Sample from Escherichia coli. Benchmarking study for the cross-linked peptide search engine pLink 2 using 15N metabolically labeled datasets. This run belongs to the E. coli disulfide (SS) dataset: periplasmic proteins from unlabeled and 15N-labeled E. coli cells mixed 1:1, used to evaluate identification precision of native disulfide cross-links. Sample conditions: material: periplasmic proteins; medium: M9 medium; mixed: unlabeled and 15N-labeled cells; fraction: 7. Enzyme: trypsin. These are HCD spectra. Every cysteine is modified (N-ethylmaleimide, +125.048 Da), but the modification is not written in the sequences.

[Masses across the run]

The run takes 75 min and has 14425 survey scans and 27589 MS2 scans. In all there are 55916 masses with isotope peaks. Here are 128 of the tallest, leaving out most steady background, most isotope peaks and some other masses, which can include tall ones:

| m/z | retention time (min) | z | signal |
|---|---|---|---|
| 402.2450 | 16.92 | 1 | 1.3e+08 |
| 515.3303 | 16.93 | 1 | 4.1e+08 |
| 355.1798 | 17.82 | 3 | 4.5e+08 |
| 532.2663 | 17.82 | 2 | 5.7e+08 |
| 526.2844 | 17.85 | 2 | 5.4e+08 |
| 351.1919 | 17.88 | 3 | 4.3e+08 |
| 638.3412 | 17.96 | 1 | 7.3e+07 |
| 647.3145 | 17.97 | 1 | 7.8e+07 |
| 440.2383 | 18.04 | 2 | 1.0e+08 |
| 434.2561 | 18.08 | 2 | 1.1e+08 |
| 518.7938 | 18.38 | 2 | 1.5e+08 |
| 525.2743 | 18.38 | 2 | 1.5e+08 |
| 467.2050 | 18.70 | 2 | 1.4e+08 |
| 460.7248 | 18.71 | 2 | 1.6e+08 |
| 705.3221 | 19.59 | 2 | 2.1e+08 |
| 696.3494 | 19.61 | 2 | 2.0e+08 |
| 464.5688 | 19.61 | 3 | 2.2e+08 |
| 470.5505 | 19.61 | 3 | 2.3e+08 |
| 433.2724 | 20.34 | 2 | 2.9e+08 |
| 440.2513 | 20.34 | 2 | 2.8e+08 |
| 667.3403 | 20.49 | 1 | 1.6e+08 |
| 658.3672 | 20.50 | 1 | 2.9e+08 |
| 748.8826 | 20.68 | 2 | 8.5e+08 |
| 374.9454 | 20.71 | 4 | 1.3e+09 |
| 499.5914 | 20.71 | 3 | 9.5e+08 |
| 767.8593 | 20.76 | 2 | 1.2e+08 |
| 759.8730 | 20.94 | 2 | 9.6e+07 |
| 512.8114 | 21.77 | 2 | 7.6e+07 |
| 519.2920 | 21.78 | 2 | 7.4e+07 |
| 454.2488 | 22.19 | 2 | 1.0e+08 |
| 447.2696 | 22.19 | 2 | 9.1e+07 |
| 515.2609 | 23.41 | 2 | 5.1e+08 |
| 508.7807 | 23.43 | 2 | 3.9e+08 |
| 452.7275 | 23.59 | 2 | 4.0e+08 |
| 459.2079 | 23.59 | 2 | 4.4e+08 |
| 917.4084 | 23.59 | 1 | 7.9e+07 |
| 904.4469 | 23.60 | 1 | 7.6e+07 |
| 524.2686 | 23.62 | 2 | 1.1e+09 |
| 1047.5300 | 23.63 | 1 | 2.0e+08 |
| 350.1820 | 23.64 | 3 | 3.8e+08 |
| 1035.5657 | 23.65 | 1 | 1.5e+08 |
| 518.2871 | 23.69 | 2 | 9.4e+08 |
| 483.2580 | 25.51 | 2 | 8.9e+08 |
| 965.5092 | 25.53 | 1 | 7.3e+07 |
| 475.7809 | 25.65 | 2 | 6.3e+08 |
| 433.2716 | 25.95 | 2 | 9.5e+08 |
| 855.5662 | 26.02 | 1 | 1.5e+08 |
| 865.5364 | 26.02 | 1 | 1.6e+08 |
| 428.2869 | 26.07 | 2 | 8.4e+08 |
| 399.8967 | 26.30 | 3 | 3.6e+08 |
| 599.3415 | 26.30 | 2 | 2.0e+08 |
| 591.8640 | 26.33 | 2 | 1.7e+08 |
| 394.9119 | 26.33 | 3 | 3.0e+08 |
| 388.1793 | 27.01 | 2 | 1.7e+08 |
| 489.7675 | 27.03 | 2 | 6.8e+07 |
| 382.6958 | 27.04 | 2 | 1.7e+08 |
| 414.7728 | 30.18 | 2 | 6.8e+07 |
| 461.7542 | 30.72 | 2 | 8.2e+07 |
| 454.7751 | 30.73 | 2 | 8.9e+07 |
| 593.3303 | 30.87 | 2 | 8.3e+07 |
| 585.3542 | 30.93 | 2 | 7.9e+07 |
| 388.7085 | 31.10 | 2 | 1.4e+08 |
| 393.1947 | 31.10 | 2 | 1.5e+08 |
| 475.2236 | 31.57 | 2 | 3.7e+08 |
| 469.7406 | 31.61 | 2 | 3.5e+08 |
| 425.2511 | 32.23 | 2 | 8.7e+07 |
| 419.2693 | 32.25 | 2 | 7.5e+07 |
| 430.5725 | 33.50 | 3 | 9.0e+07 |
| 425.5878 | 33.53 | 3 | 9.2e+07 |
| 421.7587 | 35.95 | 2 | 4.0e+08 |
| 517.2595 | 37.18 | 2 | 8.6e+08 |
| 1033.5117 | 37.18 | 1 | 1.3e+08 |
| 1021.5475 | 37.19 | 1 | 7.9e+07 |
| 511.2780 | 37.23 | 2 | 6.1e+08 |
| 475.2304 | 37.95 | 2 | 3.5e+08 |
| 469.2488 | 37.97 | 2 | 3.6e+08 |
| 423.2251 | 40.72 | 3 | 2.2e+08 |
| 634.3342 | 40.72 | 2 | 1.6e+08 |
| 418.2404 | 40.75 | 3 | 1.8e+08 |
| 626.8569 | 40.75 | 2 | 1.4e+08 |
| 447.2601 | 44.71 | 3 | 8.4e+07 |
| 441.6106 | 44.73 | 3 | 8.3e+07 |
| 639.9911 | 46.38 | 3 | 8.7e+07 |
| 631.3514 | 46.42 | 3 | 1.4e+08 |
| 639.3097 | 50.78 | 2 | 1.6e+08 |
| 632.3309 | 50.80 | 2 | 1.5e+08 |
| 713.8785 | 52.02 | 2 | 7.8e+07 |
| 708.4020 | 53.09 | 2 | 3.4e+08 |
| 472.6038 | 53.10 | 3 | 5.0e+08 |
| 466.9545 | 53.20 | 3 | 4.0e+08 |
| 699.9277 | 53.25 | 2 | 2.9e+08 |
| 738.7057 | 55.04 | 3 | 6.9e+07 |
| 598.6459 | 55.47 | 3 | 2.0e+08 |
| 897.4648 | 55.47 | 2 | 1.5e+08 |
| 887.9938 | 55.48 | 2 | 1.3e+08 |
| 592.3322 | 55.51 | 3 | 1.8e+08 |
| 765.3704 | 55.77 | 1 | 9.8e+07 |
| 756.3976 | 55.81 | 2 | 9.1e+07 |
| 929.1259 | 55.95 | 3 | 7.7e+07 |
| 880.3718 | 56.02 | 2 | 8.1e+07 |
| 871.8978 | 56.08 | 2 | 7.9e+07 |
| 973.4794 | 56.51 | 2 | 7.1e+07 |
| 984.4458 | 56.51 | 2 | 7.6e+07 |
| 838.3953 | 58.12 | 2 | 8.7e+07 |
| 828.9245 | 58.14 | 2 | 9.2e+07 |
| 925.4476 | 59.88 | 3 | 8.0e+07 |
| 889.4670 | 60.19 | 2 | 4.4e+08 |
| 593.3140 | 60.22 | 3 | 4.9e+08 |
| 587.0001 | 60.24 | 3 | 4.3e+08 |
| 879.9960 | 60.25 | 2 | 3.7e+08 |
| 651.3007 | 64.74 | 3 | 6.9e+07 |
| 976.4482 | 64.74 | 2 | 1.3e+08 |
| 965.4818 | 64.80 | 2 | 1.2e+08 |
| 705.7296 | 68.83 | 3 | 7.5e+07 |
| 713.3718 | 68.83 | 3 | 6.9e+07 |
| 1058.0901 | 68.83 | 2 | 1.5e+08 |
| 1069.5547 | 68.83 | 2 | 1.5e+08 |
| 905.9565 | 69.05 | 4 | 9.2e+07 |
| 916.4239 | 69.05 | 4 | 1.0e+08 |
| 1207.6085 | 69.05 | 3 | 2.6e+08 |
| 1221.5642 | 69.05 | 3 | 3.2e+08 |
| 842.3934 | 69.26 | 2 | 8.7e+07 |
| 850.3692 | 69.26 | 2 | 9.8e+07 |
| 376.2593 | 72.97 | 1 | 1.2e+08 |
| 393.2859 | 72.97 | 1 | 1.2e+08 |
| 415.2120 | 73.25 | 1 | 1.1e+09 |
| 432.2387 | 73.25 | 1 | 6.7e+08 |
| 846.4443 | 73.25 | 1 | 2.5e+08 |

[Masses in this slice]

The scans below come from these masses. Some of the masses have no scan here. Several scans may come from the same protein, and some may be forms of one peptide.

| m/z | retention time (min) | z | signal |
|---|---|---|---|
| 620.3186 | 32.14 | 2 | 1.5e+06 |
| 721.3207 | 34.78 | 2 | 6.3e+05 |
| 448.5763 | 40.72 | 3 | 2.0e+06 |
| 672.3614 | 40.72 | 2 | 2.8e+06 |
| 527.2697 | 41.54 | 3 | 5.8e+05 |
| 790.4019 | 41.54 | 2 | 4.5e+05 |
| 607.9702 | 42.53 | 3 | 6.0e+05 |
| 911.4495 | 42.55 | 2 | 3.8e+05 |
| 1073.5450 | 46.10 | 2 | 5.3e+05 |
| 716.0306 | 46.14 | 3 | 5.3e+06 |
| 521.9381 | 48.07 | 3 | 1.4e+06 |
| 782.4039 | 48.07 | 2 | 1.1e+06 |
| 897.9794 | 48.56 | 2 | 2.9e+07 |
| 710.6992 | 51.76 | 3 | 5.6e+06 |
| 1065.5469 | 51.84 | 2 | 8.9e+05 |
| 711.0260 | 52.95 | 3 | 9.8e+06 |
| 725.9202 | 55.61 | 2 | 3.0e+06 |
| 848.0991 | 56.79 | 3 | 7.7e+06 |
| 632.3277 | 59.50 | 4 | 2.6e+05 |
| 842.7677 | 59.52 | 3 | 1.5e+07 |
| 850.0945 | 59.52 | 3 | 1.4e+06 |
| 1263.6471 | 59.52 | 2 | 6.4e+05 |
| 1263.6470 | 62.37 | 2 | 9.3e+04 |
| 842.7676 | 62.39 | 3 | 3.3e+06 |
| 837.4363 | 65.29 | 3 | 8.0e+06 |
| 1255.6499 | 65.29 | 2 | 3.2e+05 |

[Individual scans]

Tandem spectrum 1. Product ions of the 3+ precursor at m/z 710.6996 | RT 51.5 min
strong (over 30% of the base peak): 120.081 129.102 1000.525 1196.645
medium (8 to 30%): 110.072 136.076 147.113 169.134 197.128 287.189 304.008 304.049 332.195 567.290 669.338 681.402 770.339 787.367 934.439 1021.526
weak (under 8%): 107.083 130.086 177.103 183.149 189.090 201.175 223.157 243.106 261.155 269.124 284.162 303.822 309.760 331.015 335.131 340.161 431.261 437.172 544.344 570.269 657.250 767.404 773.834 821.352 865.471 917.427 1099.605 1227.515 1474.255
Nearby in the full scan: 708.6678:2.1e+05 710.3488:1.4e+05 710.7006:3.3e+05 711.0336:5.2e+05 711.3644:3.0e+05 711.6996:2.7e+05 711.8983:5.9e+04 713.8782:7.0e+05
Top hit: LPNGANYGFPVSTMHIVANK (confident)
Peak labels:
H immonium: 110.072
F immonium: 120.081
y1-H2O: 129.102
y1-NH3: 130.086
Y immonium: 136.076
y1: 147.113
internal PV-CO: 169.134
a2: 183.149
internal PV: 197.128
internal NGA: 243.106
y2: 261.155
internal PNG: 269.124
internal PVS: 284.162
y3: 332.195
internal PNGA: 340.161
y4: 431.261
y5: 544.344
b6: 567.290
y6: 681.402
b8-NH3: 770.339
b8: 787.367
b9-NH3: 917.427
b9: 934.439
y9: 1000.525
y10: 1099.605
y11: 1196.645

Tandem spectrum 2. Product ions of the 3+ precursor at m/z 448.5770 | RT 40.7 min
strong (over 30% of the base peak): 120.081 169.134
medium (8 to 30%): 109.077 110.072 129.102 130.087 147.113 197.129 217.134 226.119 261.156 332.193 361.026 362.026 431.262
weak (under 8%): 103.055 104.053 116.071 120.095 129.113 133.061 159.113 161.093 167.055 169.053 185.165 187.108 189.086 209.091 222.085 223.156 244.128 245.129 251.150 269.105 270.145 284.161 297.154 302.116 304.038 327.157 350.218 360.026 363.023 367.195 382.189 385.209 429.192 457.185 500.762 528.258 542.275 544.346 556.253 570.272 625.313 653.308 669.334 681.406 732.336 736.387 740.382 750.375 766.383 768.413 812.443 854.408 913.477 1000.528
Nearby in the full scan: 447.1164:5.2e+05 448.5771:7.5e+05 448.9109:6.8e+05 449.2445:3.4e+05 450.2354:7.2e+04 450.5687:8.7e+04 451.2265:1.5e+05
Relative to scan 1, this peptide measures about 786.37 Da lighter. Shared peaks include scan 1's y1, y2, y3, y4, y5, y6 and y9.
Top hit: FPVSTMHIVANK (confident)
Peak labels:
M immonium: 104.053
H immonium: 110.072
F immonium: 120.081
y1-H2O: 129.102
y1-NH3: 130.087
y1: 147.113
internal VS-CO: 159.113
internal ST-CO: 161.093
internal PV-CO: 169.134
internal VS: 187.108
internal ST: 189.086
internal PV: 197.129
a2: 217.134
internal HI-CO: 223.156
y2-NH3: 244.128
b2: 245.129
internal HI: 251.150
y2: 261.156
internal MH: 269.105
internal PVS: 284.161
y3: 332.193
internal HIV: 350.218
internal MHI: 382.189
internal PVST: 385.209
y4: 431.262
internal STMH: 457.185
y9^2: 500.762
y5: 544.346
internal PVSTMH: 653.308
y6: 681.406
y7: 812.443
y9: 1000.528

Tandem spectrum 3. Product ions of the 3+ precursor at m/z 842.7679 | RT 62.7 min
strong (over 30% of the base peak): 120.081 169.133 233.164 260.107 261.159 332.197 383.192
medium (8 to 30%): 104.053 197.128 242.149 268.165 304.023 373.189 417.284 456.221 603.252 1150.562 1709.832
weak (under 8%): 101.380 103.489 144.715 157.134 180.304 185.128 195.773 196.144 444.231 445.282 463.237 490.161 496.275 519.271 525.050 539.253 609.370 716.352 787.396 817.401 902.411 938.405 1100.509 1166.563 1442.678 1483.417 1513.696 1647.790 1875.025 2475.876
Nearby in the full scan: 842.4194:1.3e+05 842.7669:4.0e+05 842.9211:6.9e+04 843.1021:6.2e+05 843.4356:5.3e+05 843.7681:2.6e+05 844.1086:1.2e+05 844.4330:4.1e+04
Top hit: LFAIMQLPVADINAQNAIM(ox)HDGK (probable)
Peak labels:
M immonium: 104.053
F immonium: 120.081
internal AI-CO: 157.134
internal PV-CO: 169.133
internal AI: 185.128
internal PV: 197.128
a2: 233.164
internal QL: 242.149
internal MQ: 260.107
b2: 261.159
internal PVA: 268.165
b3: 332.197
internal IMQ: 373.189
internal PVAD: 383.192
a4: 417.284
internal AIMQ: 444.231
b4: 445.282
y4: 456.221
internal FAIM: 463.237
internal PVADI: 496.275
y5: 603.252
y6: 716.352
y10: 1100.509
y11-CH4SO: 1150.562
y13: 1442.678
y14: 1513.696
y16: 1709.832

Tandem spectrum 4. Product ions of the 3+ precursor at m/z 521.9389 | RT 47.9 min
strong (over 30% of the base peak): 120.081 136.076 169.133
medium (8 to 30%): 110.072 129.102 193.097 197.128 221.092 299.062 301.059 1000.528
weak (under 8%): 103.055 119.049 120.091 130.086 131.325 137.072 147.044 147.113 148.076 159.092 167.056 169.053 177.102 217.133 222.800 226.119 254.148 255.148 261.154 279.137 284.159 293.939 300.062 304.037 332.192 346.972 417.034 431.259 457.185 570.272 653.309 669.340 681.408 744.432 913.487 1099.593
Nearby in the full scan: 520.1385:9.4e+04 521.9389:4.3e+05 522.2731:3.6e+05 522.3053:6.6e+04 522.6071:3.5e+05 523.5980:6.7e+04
Against scan 2, this peptide measures about 220.09 Da heavier. Recurring here: that scan's y1, y2, y3, y4, y6 and y9.
Top hit: YGFPVSTMHIVANK (confident)
Peak labels:
H immonium: 110.072
F immonium: 120.081
y1-H2O: 129.102
y1-NH3: 130.086
Y immonium: 136.076
y1: 147.113
internal PV-CO: 169.133
a2: 193.097
internal PV: 197.128
b2: 221.092
y2: 261.154
internal PVS: 284.159
y3: 332.192
y4: 431.259
internal STMH: 457.185
internal PVSTMH: 653.309
y6: 681.408
y8: 913.487
y9: 1000.528
y10: 1099.593

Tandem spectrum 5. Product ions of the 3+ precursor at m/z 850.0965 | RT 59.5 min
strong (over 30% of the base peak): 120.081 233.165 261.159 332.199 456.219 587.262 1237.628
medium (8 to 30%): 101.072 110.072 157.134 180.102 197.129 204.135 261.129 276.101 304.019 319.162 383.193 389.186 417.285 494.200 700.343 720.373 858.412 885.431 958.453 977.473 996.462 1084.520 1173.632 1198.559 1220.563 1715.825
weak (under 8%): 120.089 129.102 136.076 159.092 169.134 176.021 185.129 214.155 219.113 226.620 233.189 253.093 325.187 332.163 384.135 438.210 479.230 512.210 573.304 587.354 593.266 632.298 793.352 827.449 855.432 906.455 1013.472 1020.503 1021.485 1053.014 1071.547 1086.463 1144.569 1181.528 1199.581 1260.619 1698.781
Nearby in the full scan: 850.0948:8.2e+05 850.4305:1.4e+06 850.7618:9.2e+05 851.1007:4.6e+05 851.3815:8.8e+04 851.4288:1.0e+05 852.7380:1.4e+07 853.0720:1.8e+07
Against scan 3, this peptide measures about 21.99 Da heavier. The peaks in common include that scan's b2, b3 and y4.
Top hit: LFAIM(ox)QLPVADINAQNAIMHDGK with a sodium ion in place of a proton (+21.982 Da) (unlocalised) (probable)
Peak labels:
Q immonium: 101.072
H immonium: 110.072
F immonium: 120.081
y1-H2O: 129.102
internal AI-CO: 157.134
internal PV-CO: 169.134
internal AI: 185.129
internal PV: 197.129
y2: 204.135
internal FA: 219.113
a2: 233.165
internal HD: 253.093
internal IM(ox): 261.129
b2: 261.159
internal M(ox)Q: 276.101
y3: 319.162
internal AIM(ox): 332.163
b3: 332.199
internal MHD: 384.135
internal IM(ox)Q: 389.186
y4-H2O: 438.210
y4: 456.219
internal FAIM(ox): 479.230
y5: 587.262
internal PVAD(na)IN: 632.298
y6: 700.343
b6: 720.373
y16^2: 858.412
y8: 885.431
y17-NH3^2: 906.455
y9-NH3: 996.462
y9: 1013.472
y10: 1084.520
y21^2: 1144.569
b11-CH4SO: 1173.632
y11-NH3: 1181.528
y11: 1198.559
b11: 1237.628
y16-NH3: 1698.781
y16: 1715.825

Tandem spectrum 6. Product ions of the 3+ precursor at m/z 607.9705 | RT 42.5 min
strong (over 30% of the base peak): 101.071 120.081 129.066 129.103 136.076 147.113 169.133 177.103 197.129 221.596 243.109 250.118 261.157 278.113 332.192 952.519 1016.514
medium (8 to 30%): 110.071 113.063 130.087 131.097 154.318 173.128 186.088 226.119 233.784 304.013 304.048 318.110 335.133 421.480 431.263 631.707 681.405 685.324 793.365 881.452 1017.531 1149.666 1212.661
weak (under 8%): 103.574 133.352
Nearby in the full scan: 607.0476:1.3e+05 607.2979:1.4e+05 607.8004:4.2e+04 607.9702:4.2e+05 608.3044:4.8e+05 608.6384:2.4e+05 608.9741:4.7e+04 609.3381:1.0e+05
Against scan 4, the neutral mass is about 258.09 Da heavier. Shared peaks include scan 4's y1, y2, y3, y4 and y6.
Top hit: GANYGFPVSTM(ox)HIVANK (confident)
Peak labels:
a2: 101.071
H immonium: 110.071
F immonium: 120.081
b2: 129.066
y1-H2O: 129.103
y1-NH3: 130.087
Y immonium: 136.076
y1: 147.113
internal PV-CO: 169.133
internal AN: 186.088
internal PV: 197.129
b3: 243.109
internal NY-CO: 250.118
y2: 261.157
internal NY: 278.113
y3: 332.192
internal NYG: 335.133
y4: 431.263
y6: 681.405
y9-CH4SO: 952.519
y9: 1016.514
y11: 1212.661

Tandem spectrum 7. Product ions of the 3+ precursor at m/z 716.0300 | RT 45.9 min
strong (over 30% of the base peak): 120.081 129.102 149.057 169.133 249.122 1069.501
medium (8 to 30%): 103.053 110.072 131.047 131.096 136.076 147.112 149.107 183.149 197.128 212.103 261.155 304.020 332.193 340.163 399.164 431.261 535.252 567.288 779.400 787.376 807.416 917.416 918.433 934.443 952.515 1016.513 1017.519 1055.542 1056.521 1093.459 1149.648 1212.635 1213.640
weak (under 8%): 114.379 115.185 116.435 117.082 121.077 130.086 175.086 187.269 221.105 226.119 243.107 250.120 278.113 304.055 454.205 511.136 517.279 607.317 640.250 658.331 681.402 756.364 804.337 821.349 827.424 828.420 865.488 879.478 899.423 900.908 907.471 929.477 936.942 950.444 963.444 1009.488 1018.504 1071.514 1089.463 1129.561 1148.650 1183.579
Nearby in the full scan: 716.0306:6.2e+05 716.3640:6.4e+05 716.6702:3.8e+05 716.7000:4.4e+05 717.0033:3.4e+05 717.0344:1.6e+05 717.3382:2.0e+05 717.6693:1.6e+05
Against scan 1, this peptide measures about 15.99 Da heavier. The peaks in common include scan 1's b6, b8, b9, y1, y2, y3, y4 and y6. Shifted by that mass: that scan's y9 to 1016.513, y11 to 1212.635.
Top hit: LPNGANYGFPVSTM(ox)HIVANK (confident)
Peak labels:
H immonium: 110.072
F immonium: 120.081
y1-H2O: 129.102
y1-NH3: 130.086
Y immonium: 136.076
y1: 147.112
a2: 183.149
internal NGA: 243.107
y2: 261.155
y3: 332.193
internal PNGA: 340.163
y4: 431.261
internal PNGAN: 454.205
b6: 567.288
y6: 681.402
b8: 787.376
y8-CH4SO: 865.488
b17-NH3^2: 899.423
b9-NH3: 917.416
y8: 929.477
b9: 934.443
y9-CH4SO: 952.515
y9: 1016.513
y11: 1212.635
y11 iso1: 1213.640

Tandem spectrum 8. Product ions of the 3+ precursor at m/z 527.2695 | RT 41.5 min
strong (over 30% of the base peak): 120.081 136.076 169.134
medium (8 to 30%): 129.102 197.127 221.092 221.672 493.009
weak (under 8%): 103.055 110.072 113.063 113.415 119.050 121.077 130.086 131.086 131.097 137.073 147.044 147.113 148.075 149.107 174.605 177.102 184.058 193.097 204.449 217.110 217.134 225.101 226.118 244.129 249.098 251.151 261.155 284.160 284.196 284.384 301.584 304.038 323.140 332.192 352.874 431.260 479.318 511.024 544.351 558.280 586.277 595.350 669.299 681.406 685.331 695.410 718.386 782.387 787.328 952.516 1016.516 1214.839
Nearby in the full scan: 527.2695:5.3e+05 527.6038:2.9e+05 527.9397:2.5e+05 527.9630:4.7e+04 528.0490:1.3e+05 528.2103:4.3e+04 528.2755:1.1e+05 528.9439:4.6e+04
Relative to scan 4, this peptide measures about 15.99 Da heavier. The peaks in common include that scan's b2, y1, y2, y3, y4 and y6. Moved by the same mass: that scan's y9 to 1016.516.
Top hit: YGFPVSTM(ox)HIVANK (confident)
Peak labels:
H immonium: 110.072
F immonium: 120.081
y1-H2O: 129.102
y1-NH3: 130.086
Y immonium: 136.076
y1: 147.113
internal PV-CO: 169.134
a2: 193.097
internal PV: 197.127
b2: 221.092
y2-NH3: 244.129
internal HI: 251.151
y2: 261.155
internal PVS: 284.160
internal IVA: 284.196
y3: 332.192
y4: 431.260
internal PVSTM(ox)H: 669.299
y6: 681.406
y9-CH4SO: 952.516
y9: 1016.516

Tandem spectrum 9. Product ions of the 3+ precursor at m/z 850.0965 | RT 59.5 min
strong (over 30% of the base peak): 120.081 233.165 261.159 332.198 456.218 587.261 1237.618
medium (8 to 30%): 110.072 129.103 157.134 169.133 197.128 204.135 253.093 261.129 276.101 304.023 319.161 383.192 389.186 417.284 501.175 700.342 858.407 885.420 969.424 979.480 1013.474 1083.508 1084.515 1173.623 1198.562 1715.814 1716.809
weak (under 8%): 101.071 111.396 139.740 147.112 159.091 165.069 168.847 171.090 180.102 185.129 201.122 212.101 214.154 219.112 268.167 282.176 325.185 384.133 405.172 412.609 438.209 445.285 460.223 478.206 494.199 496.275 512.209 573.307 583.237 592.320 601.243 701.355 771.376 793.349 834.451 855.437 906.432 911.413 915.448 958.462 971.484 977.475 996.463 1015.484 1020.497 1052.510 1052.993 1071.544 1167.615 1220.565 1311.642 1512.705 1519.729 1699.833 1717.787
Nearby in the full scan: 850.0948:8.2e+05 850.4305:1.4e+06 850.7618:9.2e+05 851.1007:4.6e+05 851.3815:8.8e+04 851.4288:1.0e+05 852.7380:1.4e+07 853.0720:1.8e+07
Same precursor as scan 5 and at about the same time. Recurring here: scan 5's y5, y6, y8, y9, y10, y11, y16 and y16^2.
Top hit: LFAIM(ox)QLPVADINAQNAIMHDGK with a sodium ion in place of a proton (+21.982 Da) (unlocalised) (probable)
Peak labels:
Q immonium: 101.071
H immonium: 110.072
F immonium: 120.081
y1-H2O: 129.103
y1: 147.112
internal AI-CO: 157.134
internal PV-CO: 169.133
internal AI: 185.129
internal PV: 197.128
y2: 204.135
internal FA: 219.112
a2: 233.165
internal HD: 253.093
b2: 261.159
internal PVA: 268.167
internal M(ox)Q: 276.101
y3: 319.161
b3: 332.198
internal MHD: 384.133
internal IM(ox)Q: 389.186
internal PVAD(na): 405.172
a4: 417.284
y4-H2O: 438.209
b4: 445.285
y4: 456.218
internal AIM(ox)Q: 460.223
y5: 587.261
b5: 592.320
y6: 700.342
y7: 771.376
y16^2: 858.407
y8: 885.420
y17-NH3^2: 906.432
y9-NH3: 996.463
y9: 1013.474
y19-CH4SO^2: 1020.497
y19^2: 1052.510
y10: 1084.515
b11-CH4SO: 1173.623
y11: 1198.562
b11: 1237.618
y12: 1311.642
y16: 1715.814
y16 iso1: 1716.809

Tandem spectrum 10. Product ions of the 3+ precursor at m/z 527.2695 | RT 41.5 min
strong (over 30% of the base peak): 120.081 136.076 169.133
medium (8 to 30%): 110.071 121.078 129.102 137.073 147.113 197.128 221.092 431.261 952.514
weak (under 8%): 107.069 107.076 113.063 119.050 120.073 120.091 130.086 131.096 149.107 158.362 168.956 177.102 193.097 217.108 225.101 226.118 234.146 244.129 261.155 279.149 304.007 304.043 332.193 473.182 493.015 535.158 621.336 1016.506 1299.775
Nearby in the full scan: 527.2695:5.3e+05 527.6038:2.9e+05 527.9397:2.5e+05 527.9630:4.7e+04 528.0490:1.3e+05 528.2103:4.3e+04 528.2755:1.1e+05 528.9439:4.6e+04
Same precursor as scan 8 and at about the same time. Recurring here: scan 8's b2, y1, y2, y3 and y4.
Top hit: YGFPVSTM(ox)HIVANK (probable)
Peak labels:
H immonium: 110.071
F immonium: 120.081
y1-H2O: 129.102
y1-NH3: 130.086
Y immonium: 136.076
y1: 147.113
internal PV-CO: 169.133
a2: 193.097
internal PV: 197.128
b2: 221.092
y2-NH3: 244.129
y2: 261.155
y3: 332.193
y4: 431.261
internal STM(ox)H: 473.182
y9-CH4SO: 952.514

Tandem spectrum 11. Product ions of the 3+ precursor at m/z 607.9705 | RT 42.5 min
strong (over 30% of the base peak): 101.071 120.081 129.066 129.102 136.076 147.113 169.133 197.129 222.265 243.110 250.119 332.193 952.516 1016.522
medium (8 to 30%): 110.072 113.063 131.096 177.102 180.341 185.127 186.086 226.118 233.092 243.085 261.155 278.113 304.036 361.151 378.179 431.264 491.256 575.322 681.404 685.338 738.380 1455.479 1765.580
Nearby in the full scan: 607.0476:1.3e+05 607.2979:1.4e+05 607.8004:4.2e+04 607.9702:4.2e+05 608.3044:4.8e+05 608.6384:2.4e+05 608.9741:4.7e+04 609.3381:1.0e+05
Same precursor as scan 6 and at about the same time. Shared peaks include that scan's b2, b3, y1, y2, y3, y4, y6 and y9.
Top hit: GANYGFPVSTM(ox)HIVANK (confident)
Peak labels:
a2: 101.071
H immonium: 110.072
F immonium: 120.081
b2: 129.066
y1-H2O: 129.102
Y immonium: 136.076
y1: 147.113
internal PV-CO: 169.133
internal AN: 186.086
internal PV: 197.129
b3: 243.110
internal NY-CO: 250.119
y2: 261.155
internal NY: 278.113
y3: 332.193
y4: 431.264
y6: 681.404
y9: 1016.522

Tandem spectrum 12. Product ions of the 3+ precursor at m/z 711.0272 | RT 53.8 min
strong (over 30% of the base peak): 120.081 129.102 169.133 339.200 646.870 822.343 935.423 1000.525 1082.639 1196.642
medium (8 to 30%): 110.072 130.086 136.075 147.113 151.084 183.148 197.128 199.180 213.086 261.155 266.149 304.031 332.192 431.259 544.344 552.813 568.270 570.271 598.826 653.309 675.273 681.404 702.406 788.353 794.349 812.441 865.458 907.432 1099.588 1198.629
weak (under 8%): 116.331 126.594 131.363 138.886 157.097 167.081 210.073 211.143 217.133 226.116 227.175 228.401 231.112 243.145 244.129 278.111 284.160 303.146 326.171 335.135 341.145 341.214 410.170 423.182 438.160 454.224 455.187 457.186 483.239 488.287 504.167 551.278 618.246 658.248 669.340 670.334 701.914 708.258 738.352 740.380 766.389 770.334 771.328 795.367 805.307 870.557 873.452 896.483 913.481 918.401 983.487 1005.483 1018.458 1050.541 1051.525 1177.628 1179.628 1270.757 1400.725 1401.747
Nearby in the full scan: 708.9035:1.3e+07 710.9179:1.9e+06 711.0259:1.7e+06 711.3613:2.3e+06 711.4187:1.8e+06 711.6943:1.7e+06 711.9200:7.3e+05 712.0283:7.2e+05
Relative to scan 1, this peptide measures about 0.98 Da heavier. Shared peaks include that scan's y2, y3, y4, y5, y6, y9, y10 and y11. Shifted by that mass: that scan's b6 to 568.270, b8 to 788.353, b9 to 935.423.
Top hit: LPN(deam)GANYGFPVSTMHIVANK (confident)
Peak labels:
H immonium: 110.072
F immonium: 120.081
y1-H2O: 129.102
y1-NH3: 130.086
Y immonium: 136.075
y1: 147.113
internal PV-CO: 169.133
a2: 183.148
internal PV: 197.128
b2: 211.143
internal PN(deam): 213.086
y2-H2O: 243.145
y2-NH3: 244.129
y2: 261.155
internal PVS-H2O: 266.149
internal NY: 278.111
internal PVS: 284.160
b3: 326.171
y3: 332.192
internal NYG: 335.135
internal PN(deam)GA: 341.145
y4: 431.259
b5: 454.224
internal PN(deam)GAN: 455.187
internal STMH: 457.186
internal TMHI: 483.239
y5: 544.344
b6: 568.270
y11^2: 598.826
internal PN(deam)GANY: 618.246
internal PVSTMH: 653.309
y6: 681.404
b8-H2O: 770.334
b8-NH3: 771.328
b8: 788.353
y7: 812.441
a9: 907.432
y8: 913.481
b9-NH3: 918.401
b9: 935.423
y9-NH3: 983.487
y9: 1000.525
y10: 1099.588
y11-NH3: 1179.628
y11: 1196.642
y13: 1400.725

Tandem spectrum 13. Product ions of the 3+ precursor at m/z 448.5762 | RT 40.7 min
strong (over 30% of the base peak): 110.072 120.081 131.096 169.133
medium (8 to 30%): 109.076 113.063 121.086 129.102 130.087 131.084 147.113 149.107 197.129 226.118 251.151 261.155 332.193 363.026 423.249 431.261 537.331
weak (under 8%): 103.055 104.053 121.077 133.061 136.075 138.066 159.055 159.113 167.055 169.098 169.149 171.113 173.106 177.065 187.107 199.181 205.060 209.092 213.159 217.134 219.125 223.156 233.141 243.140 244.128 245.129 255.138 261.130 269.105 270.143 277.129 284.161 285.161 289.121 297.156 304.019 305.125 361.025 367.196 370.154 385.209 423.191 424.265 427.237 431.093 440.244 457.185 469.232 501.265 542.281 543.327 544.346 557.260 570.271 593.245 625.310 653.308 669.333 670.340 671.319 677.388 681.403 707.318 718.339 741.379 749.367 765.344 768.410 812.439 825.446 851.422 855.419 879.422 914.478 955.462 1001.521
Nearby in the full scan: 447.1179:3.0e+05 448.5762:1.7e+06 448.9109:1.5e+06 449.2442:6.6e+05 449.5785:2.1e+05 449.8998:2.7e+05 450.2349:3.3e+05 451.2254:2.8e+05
Same precursor as scan 2 and at about the same time. Recurring here: scan 2's b2, y1, y2, y3, y4, y5, y6 and y7.
Top hit: FPVSTMHIVANK (probable)
Peak labels:
M immonium: 104.053
H immonium: 110.072
F immonium: 120.081
F immonium iso1: 121.086
y1-H2O: 129.102
y1-NH3: 130.087
y2^2: 131.084
y1: 147.113
a2: 217.134
y2-NH3: 244.128
b2: 245.129
y2: 261.155
internal PVS: 284.161
y3: 332.193
internal TMH: 370.154
internal PVST: 385.209
y4: 431.261
internal STMH: 457.185
b10^2: 542.281
y5: 544.346
internal PVSTMH: 653.308
y6: 681.403
y7: 812.439

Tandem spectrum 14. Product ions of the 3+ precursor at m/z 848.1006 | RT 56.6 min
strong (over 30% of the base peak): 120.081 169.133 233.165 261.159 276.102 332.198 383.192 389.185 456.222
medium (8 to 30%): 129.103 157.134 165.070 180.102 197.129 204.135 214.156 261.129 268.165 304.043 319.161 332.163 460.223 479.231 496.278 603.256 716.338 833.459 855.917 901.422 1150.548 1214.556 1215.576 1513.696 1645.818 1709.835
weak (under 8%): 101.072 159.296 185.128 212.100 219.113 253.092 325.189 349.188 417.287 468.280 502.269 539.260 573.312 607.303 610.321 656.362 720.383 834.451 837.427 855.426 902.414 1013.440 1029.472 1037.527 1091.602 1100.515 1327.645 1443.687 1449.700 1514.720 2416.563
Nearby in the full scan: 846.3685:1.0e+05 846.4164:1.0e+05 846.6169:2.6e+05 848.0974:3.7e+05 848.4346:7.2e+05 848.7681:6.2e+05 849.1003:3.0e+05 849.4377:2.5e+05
Compared with scan 3, this peptide measures about 16.00 Da heavier. Recurring here: that scan's b2, b3, y4, y5, y6, y10, y14 and y16.
Top hit: LFAIM(ox)QLPVADINAQNAIM(ox)HDGK (confident)
Peak labels:
Q immonium: 101.072
F immonium: 120.081
y1-H2O: 129.103
internal AI-CO: 157.134
internal PV-CO: 169.133
internal AI: 185.128
internal PV: 197.129
y2: 204.135
internal FA: 219.113
a2: 233.165
internal HD: 253.092
internal IM(ox): 261.129
b2: 261.159
internal PVA: 268.165
internal M(ox)Q: 276.102
y3: 319.161
internal AIM(ox): 332.163
b3: 332.198
internal PVAD: 383.192
internal IM(ox)Q: 389.185
y4: 456.222
internal AIM(ox)Q: 460.223
internal FAIM(ox): 479.231
internal PVADI: 496.278
internal IM(ox)QL: 502.269
y5-CH4SO: 539.260
y5: 603.256
internal PVADIN: 610.321
y6: 716.338
b6: 720.383
b7: 833.459
y8-CH4SO: 837.427
y16^2: 855.426
y8: 901.422
y9: 1029.472
y10: 1100.515
y11: 1214.556
y12: 1327.645
y14-CH4SO: 1449.700
y14: 1513.696
y16: 1709.835

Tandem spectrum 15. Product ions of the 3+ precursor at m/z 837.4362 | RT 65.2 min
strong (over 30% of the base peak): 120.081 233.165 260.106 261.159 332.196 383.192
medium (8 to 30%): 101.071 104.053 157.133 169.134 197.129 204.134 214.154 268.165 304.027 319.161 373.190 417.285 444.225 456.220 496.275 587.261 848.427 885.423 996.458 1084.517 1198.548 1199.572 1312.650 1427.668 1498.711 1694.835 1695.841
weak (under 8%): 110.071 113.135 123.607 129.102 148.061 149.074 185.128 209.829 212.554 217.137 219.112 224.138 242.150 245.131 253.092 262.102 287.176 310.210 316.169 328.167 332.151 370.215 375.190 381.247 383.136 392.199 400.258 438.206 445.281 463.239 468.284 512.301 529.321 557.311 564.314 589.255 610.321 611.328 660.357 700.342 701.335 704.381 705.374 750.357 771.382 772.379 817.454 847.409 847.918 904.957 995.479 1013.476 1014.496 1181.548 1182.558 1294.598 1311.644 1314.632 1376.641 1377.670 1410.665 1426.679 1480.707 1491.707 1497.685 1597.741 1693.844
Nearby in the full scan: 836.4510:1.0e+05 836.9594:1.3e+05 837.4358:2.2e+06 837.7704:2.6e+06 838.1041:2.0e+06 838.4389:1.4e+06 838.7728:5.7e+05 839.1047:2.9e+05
Compared with scan 3, the neutral mass is about 16.00 Da lighter. Shared peaks include that scan's b2, b3, b4 and y4. Moved by the same mass: that scan's y5 to 587.261, y6 to 700.342, y10 to 1084.517, y13 to 1426.679, y16 to 1693.844.
Top hit: LFAIMQLPVADINAQNAIMHDGK (confident)
Peak labels:
Q immonium: 101.071
M immonium: 104.053
H immonium: 110.071
F immonium: 120.081
y1-H2O: 129.102
internal AI-CO: 157.133
internal PV-CO: 169.134
internal AI: 185.128
internal PV: 197.129
y2: 204.134
internal QL-CO: 214.154
internal IM-CO: 217.137
internal FA: 219.112
a2: 233.165
internal QL: 242.150
internal IM: 245.131
internal HD: 253.092
internal MQ: 260.106
b2: 261.159
internal PVA: 268.165
internal LPV: 310.210
internal AIM: 316.169
y3: 319.161
b3: 332.196
internal IMQ: 373.190
internal LPVA: 381.247
internal PVAD: 383.192
a4: 417.285
y4-H2O: 438.206
internal AIMQ: 444.225
b4: 445.281
y4: 456.220
internal FAIM: 463.239
internal PVADI: 496.275
y5: 587.261
internal PVADIN: 610.321
y6: 700.342
b6: 704.381
y7: 771.382
b7: 817.454
y16^2: 847.409
y8: 885.423
y9-H2O: 995.479
y9-NH3: 996.458
y9: 1013.476
y10: 1084.517
y11-NH3: 1181.548
y11: 1198.548
y12: 1311.644
y13: 1426.679
y16: 1693.844

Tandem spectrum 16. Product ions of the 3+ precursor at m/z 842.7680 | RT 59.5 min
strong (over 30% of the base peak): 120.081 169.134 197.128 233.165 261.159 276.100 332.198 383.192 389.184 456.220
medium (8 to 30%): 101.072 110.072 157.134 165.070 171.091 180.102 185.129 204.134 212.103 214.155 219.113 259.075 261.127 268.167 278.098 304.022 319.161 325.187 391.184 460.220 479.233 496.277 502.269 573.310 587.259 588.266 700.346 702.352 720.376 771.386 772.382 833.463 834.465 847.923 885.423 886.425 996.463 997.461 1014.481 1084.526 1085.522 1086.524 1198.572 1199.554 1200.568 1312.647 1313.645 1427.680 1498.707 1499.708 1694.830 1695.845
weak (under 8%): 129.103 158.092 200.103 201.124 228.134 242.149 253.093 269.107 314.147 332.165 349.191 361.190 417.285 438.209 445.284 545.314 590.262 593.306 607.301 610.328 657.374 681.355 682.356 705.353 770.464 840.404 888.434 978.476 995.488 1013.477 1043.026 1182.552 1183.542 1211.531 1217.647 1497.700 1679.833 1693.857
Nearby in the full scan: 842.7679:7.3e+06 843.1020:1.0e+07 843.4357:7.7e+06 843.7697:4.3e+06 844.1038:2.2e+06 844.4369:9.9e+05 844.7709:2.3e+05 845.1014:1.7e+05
The same precursor as scan 3, but 3 min earlier. A modification may sit on another residue here, which would move the fragments between the two sites. Shared peaks include scan 3's b2, b3, b4 and y4.
Top hit: LFAIM(ox)QLPVADINAQNAIMHDGK (confident)
Peak labels:
Q immonium: 101.072
H immonium: 110.072
F immonium: 120.081
y1-H2O: 129.103
y2: 204.134
a2: 233.165
b2: 261.159
internal PVA: 268.167
internal NAQ: 314.147
y3: 319.161
internal AIM(ox): 332.165
b3: 332.198
internal PVAD: 383.192
internal IM(ox)Q: 389.184
a4: 417.285
y4-H2O: 438.209
b4: 445.284
y4: 456.220
internal AIM(ox)Q: 460.220
internal FAIM(ox): 479.233
internal PVADI: 496.277
internal IM(ox)QL: 502.269
y5: 587.259
y6: 700.346
b6-H2O: 702.352
b6: 720.376
y7: 771.386
b7: 833.463
y8: 885.423
y9-H2O: 995.488
y9-NH3: 996.463
y9-NH3 iso1: 997.461
y9: 1013.477
y10: 1084.526
y11: 1198.572
y14: 1497.700
y16: 1693.857

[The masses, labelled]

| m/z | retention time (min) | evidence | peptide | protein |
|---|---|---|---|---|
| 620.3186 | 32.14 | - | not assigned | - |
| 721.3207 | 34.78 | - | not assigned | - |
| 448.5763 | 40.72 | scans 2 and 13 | FPVSTMHIVANK | proX |
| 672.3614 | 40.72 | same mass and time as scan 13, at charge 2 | FPVSTMHIVANK | proX |
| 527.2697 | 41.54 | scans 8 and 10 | YGFPVSTM(ox)HIVANK | proX |
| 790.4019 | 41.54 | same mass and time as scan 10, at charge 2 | YGFPVSTM(ox)HIVANK | proX |
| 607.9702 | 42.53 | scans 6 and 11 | GANYGFPVSTM(ox)HIVANK | proX |
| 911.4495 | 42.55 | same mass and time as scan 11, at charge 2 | GANYGFPVSTM(ox)HIVANK | proX |
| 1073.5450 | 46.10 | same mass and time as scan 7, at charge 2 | LPNGANYGFPVSTM(ox)HIVANK | proX |
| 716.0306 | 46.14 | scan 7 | LPNGANYGFPVSTM(ox)HIVANK | proX |
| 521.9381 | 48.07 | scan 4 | YGFPVSTMHIVANK | proX |
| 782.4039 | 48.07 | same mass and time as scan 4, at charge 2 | YGFPVSTMHIVANK | proX |
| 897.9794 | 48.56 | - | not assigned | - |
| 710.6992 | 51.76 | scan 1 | LPNGANYGFPVSTMHIVANK | proX |
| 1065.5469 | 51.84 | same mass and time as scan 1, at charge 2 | LPNGANYGFPVSTMHIVANK | proX |
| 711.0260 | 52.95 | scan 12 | LPN(deam)GANYGFPVSTMHIVANK | proX |
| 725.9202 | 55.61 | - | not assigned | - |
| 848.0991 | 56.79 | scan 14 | LFAIM(ox)QLPVADINAQNAIM(ox)HDGK | proX |
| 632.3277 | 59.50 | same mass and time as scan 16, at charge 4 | LFAIM(ox)QLPVADINAQNAIMHDGK | proX |
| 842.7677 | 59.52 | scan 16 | LFAIM(ox)QLPVADINAQNAIMHDGK | proX |
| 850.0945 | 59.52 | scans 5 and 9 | LFAIM(ox)QLPVADINAQNAIMHDGK with a sodium ion in place of a proton (+21.982 Da) (unlocalised) | proX |
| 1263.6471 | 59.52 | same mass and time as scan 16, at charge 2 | LFAIM(ox)QLPVADINAQNAIMHDGK | proX |
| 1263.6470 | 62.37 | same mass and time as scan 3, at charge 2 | LFAIMQLPVADINAQNAIM(ox)HDGK | proX |
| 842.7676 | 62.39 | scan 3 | LFAIMQLPVADINAQNAIM(ox)HDGK | proX |
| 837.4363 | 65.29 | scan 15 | LFAIMQLPVADINAQNAIMHDGK | proX |
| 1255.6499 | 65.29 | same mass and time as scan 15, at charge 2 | LFAIMQLPVADINAQNAIMHDGK | proX |

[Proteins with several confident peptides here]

- Scans 1, 2, 3, 4, 5, 6, 7, 8, 9, 10, 11, 12, 13, 14, 15 and 16: 5 peptides of Glycine betaine/proline betaine-binding periplasmic protein (proX, P0AFM3). These scans cover residues 244-263 and 275-297 of its 330 residues.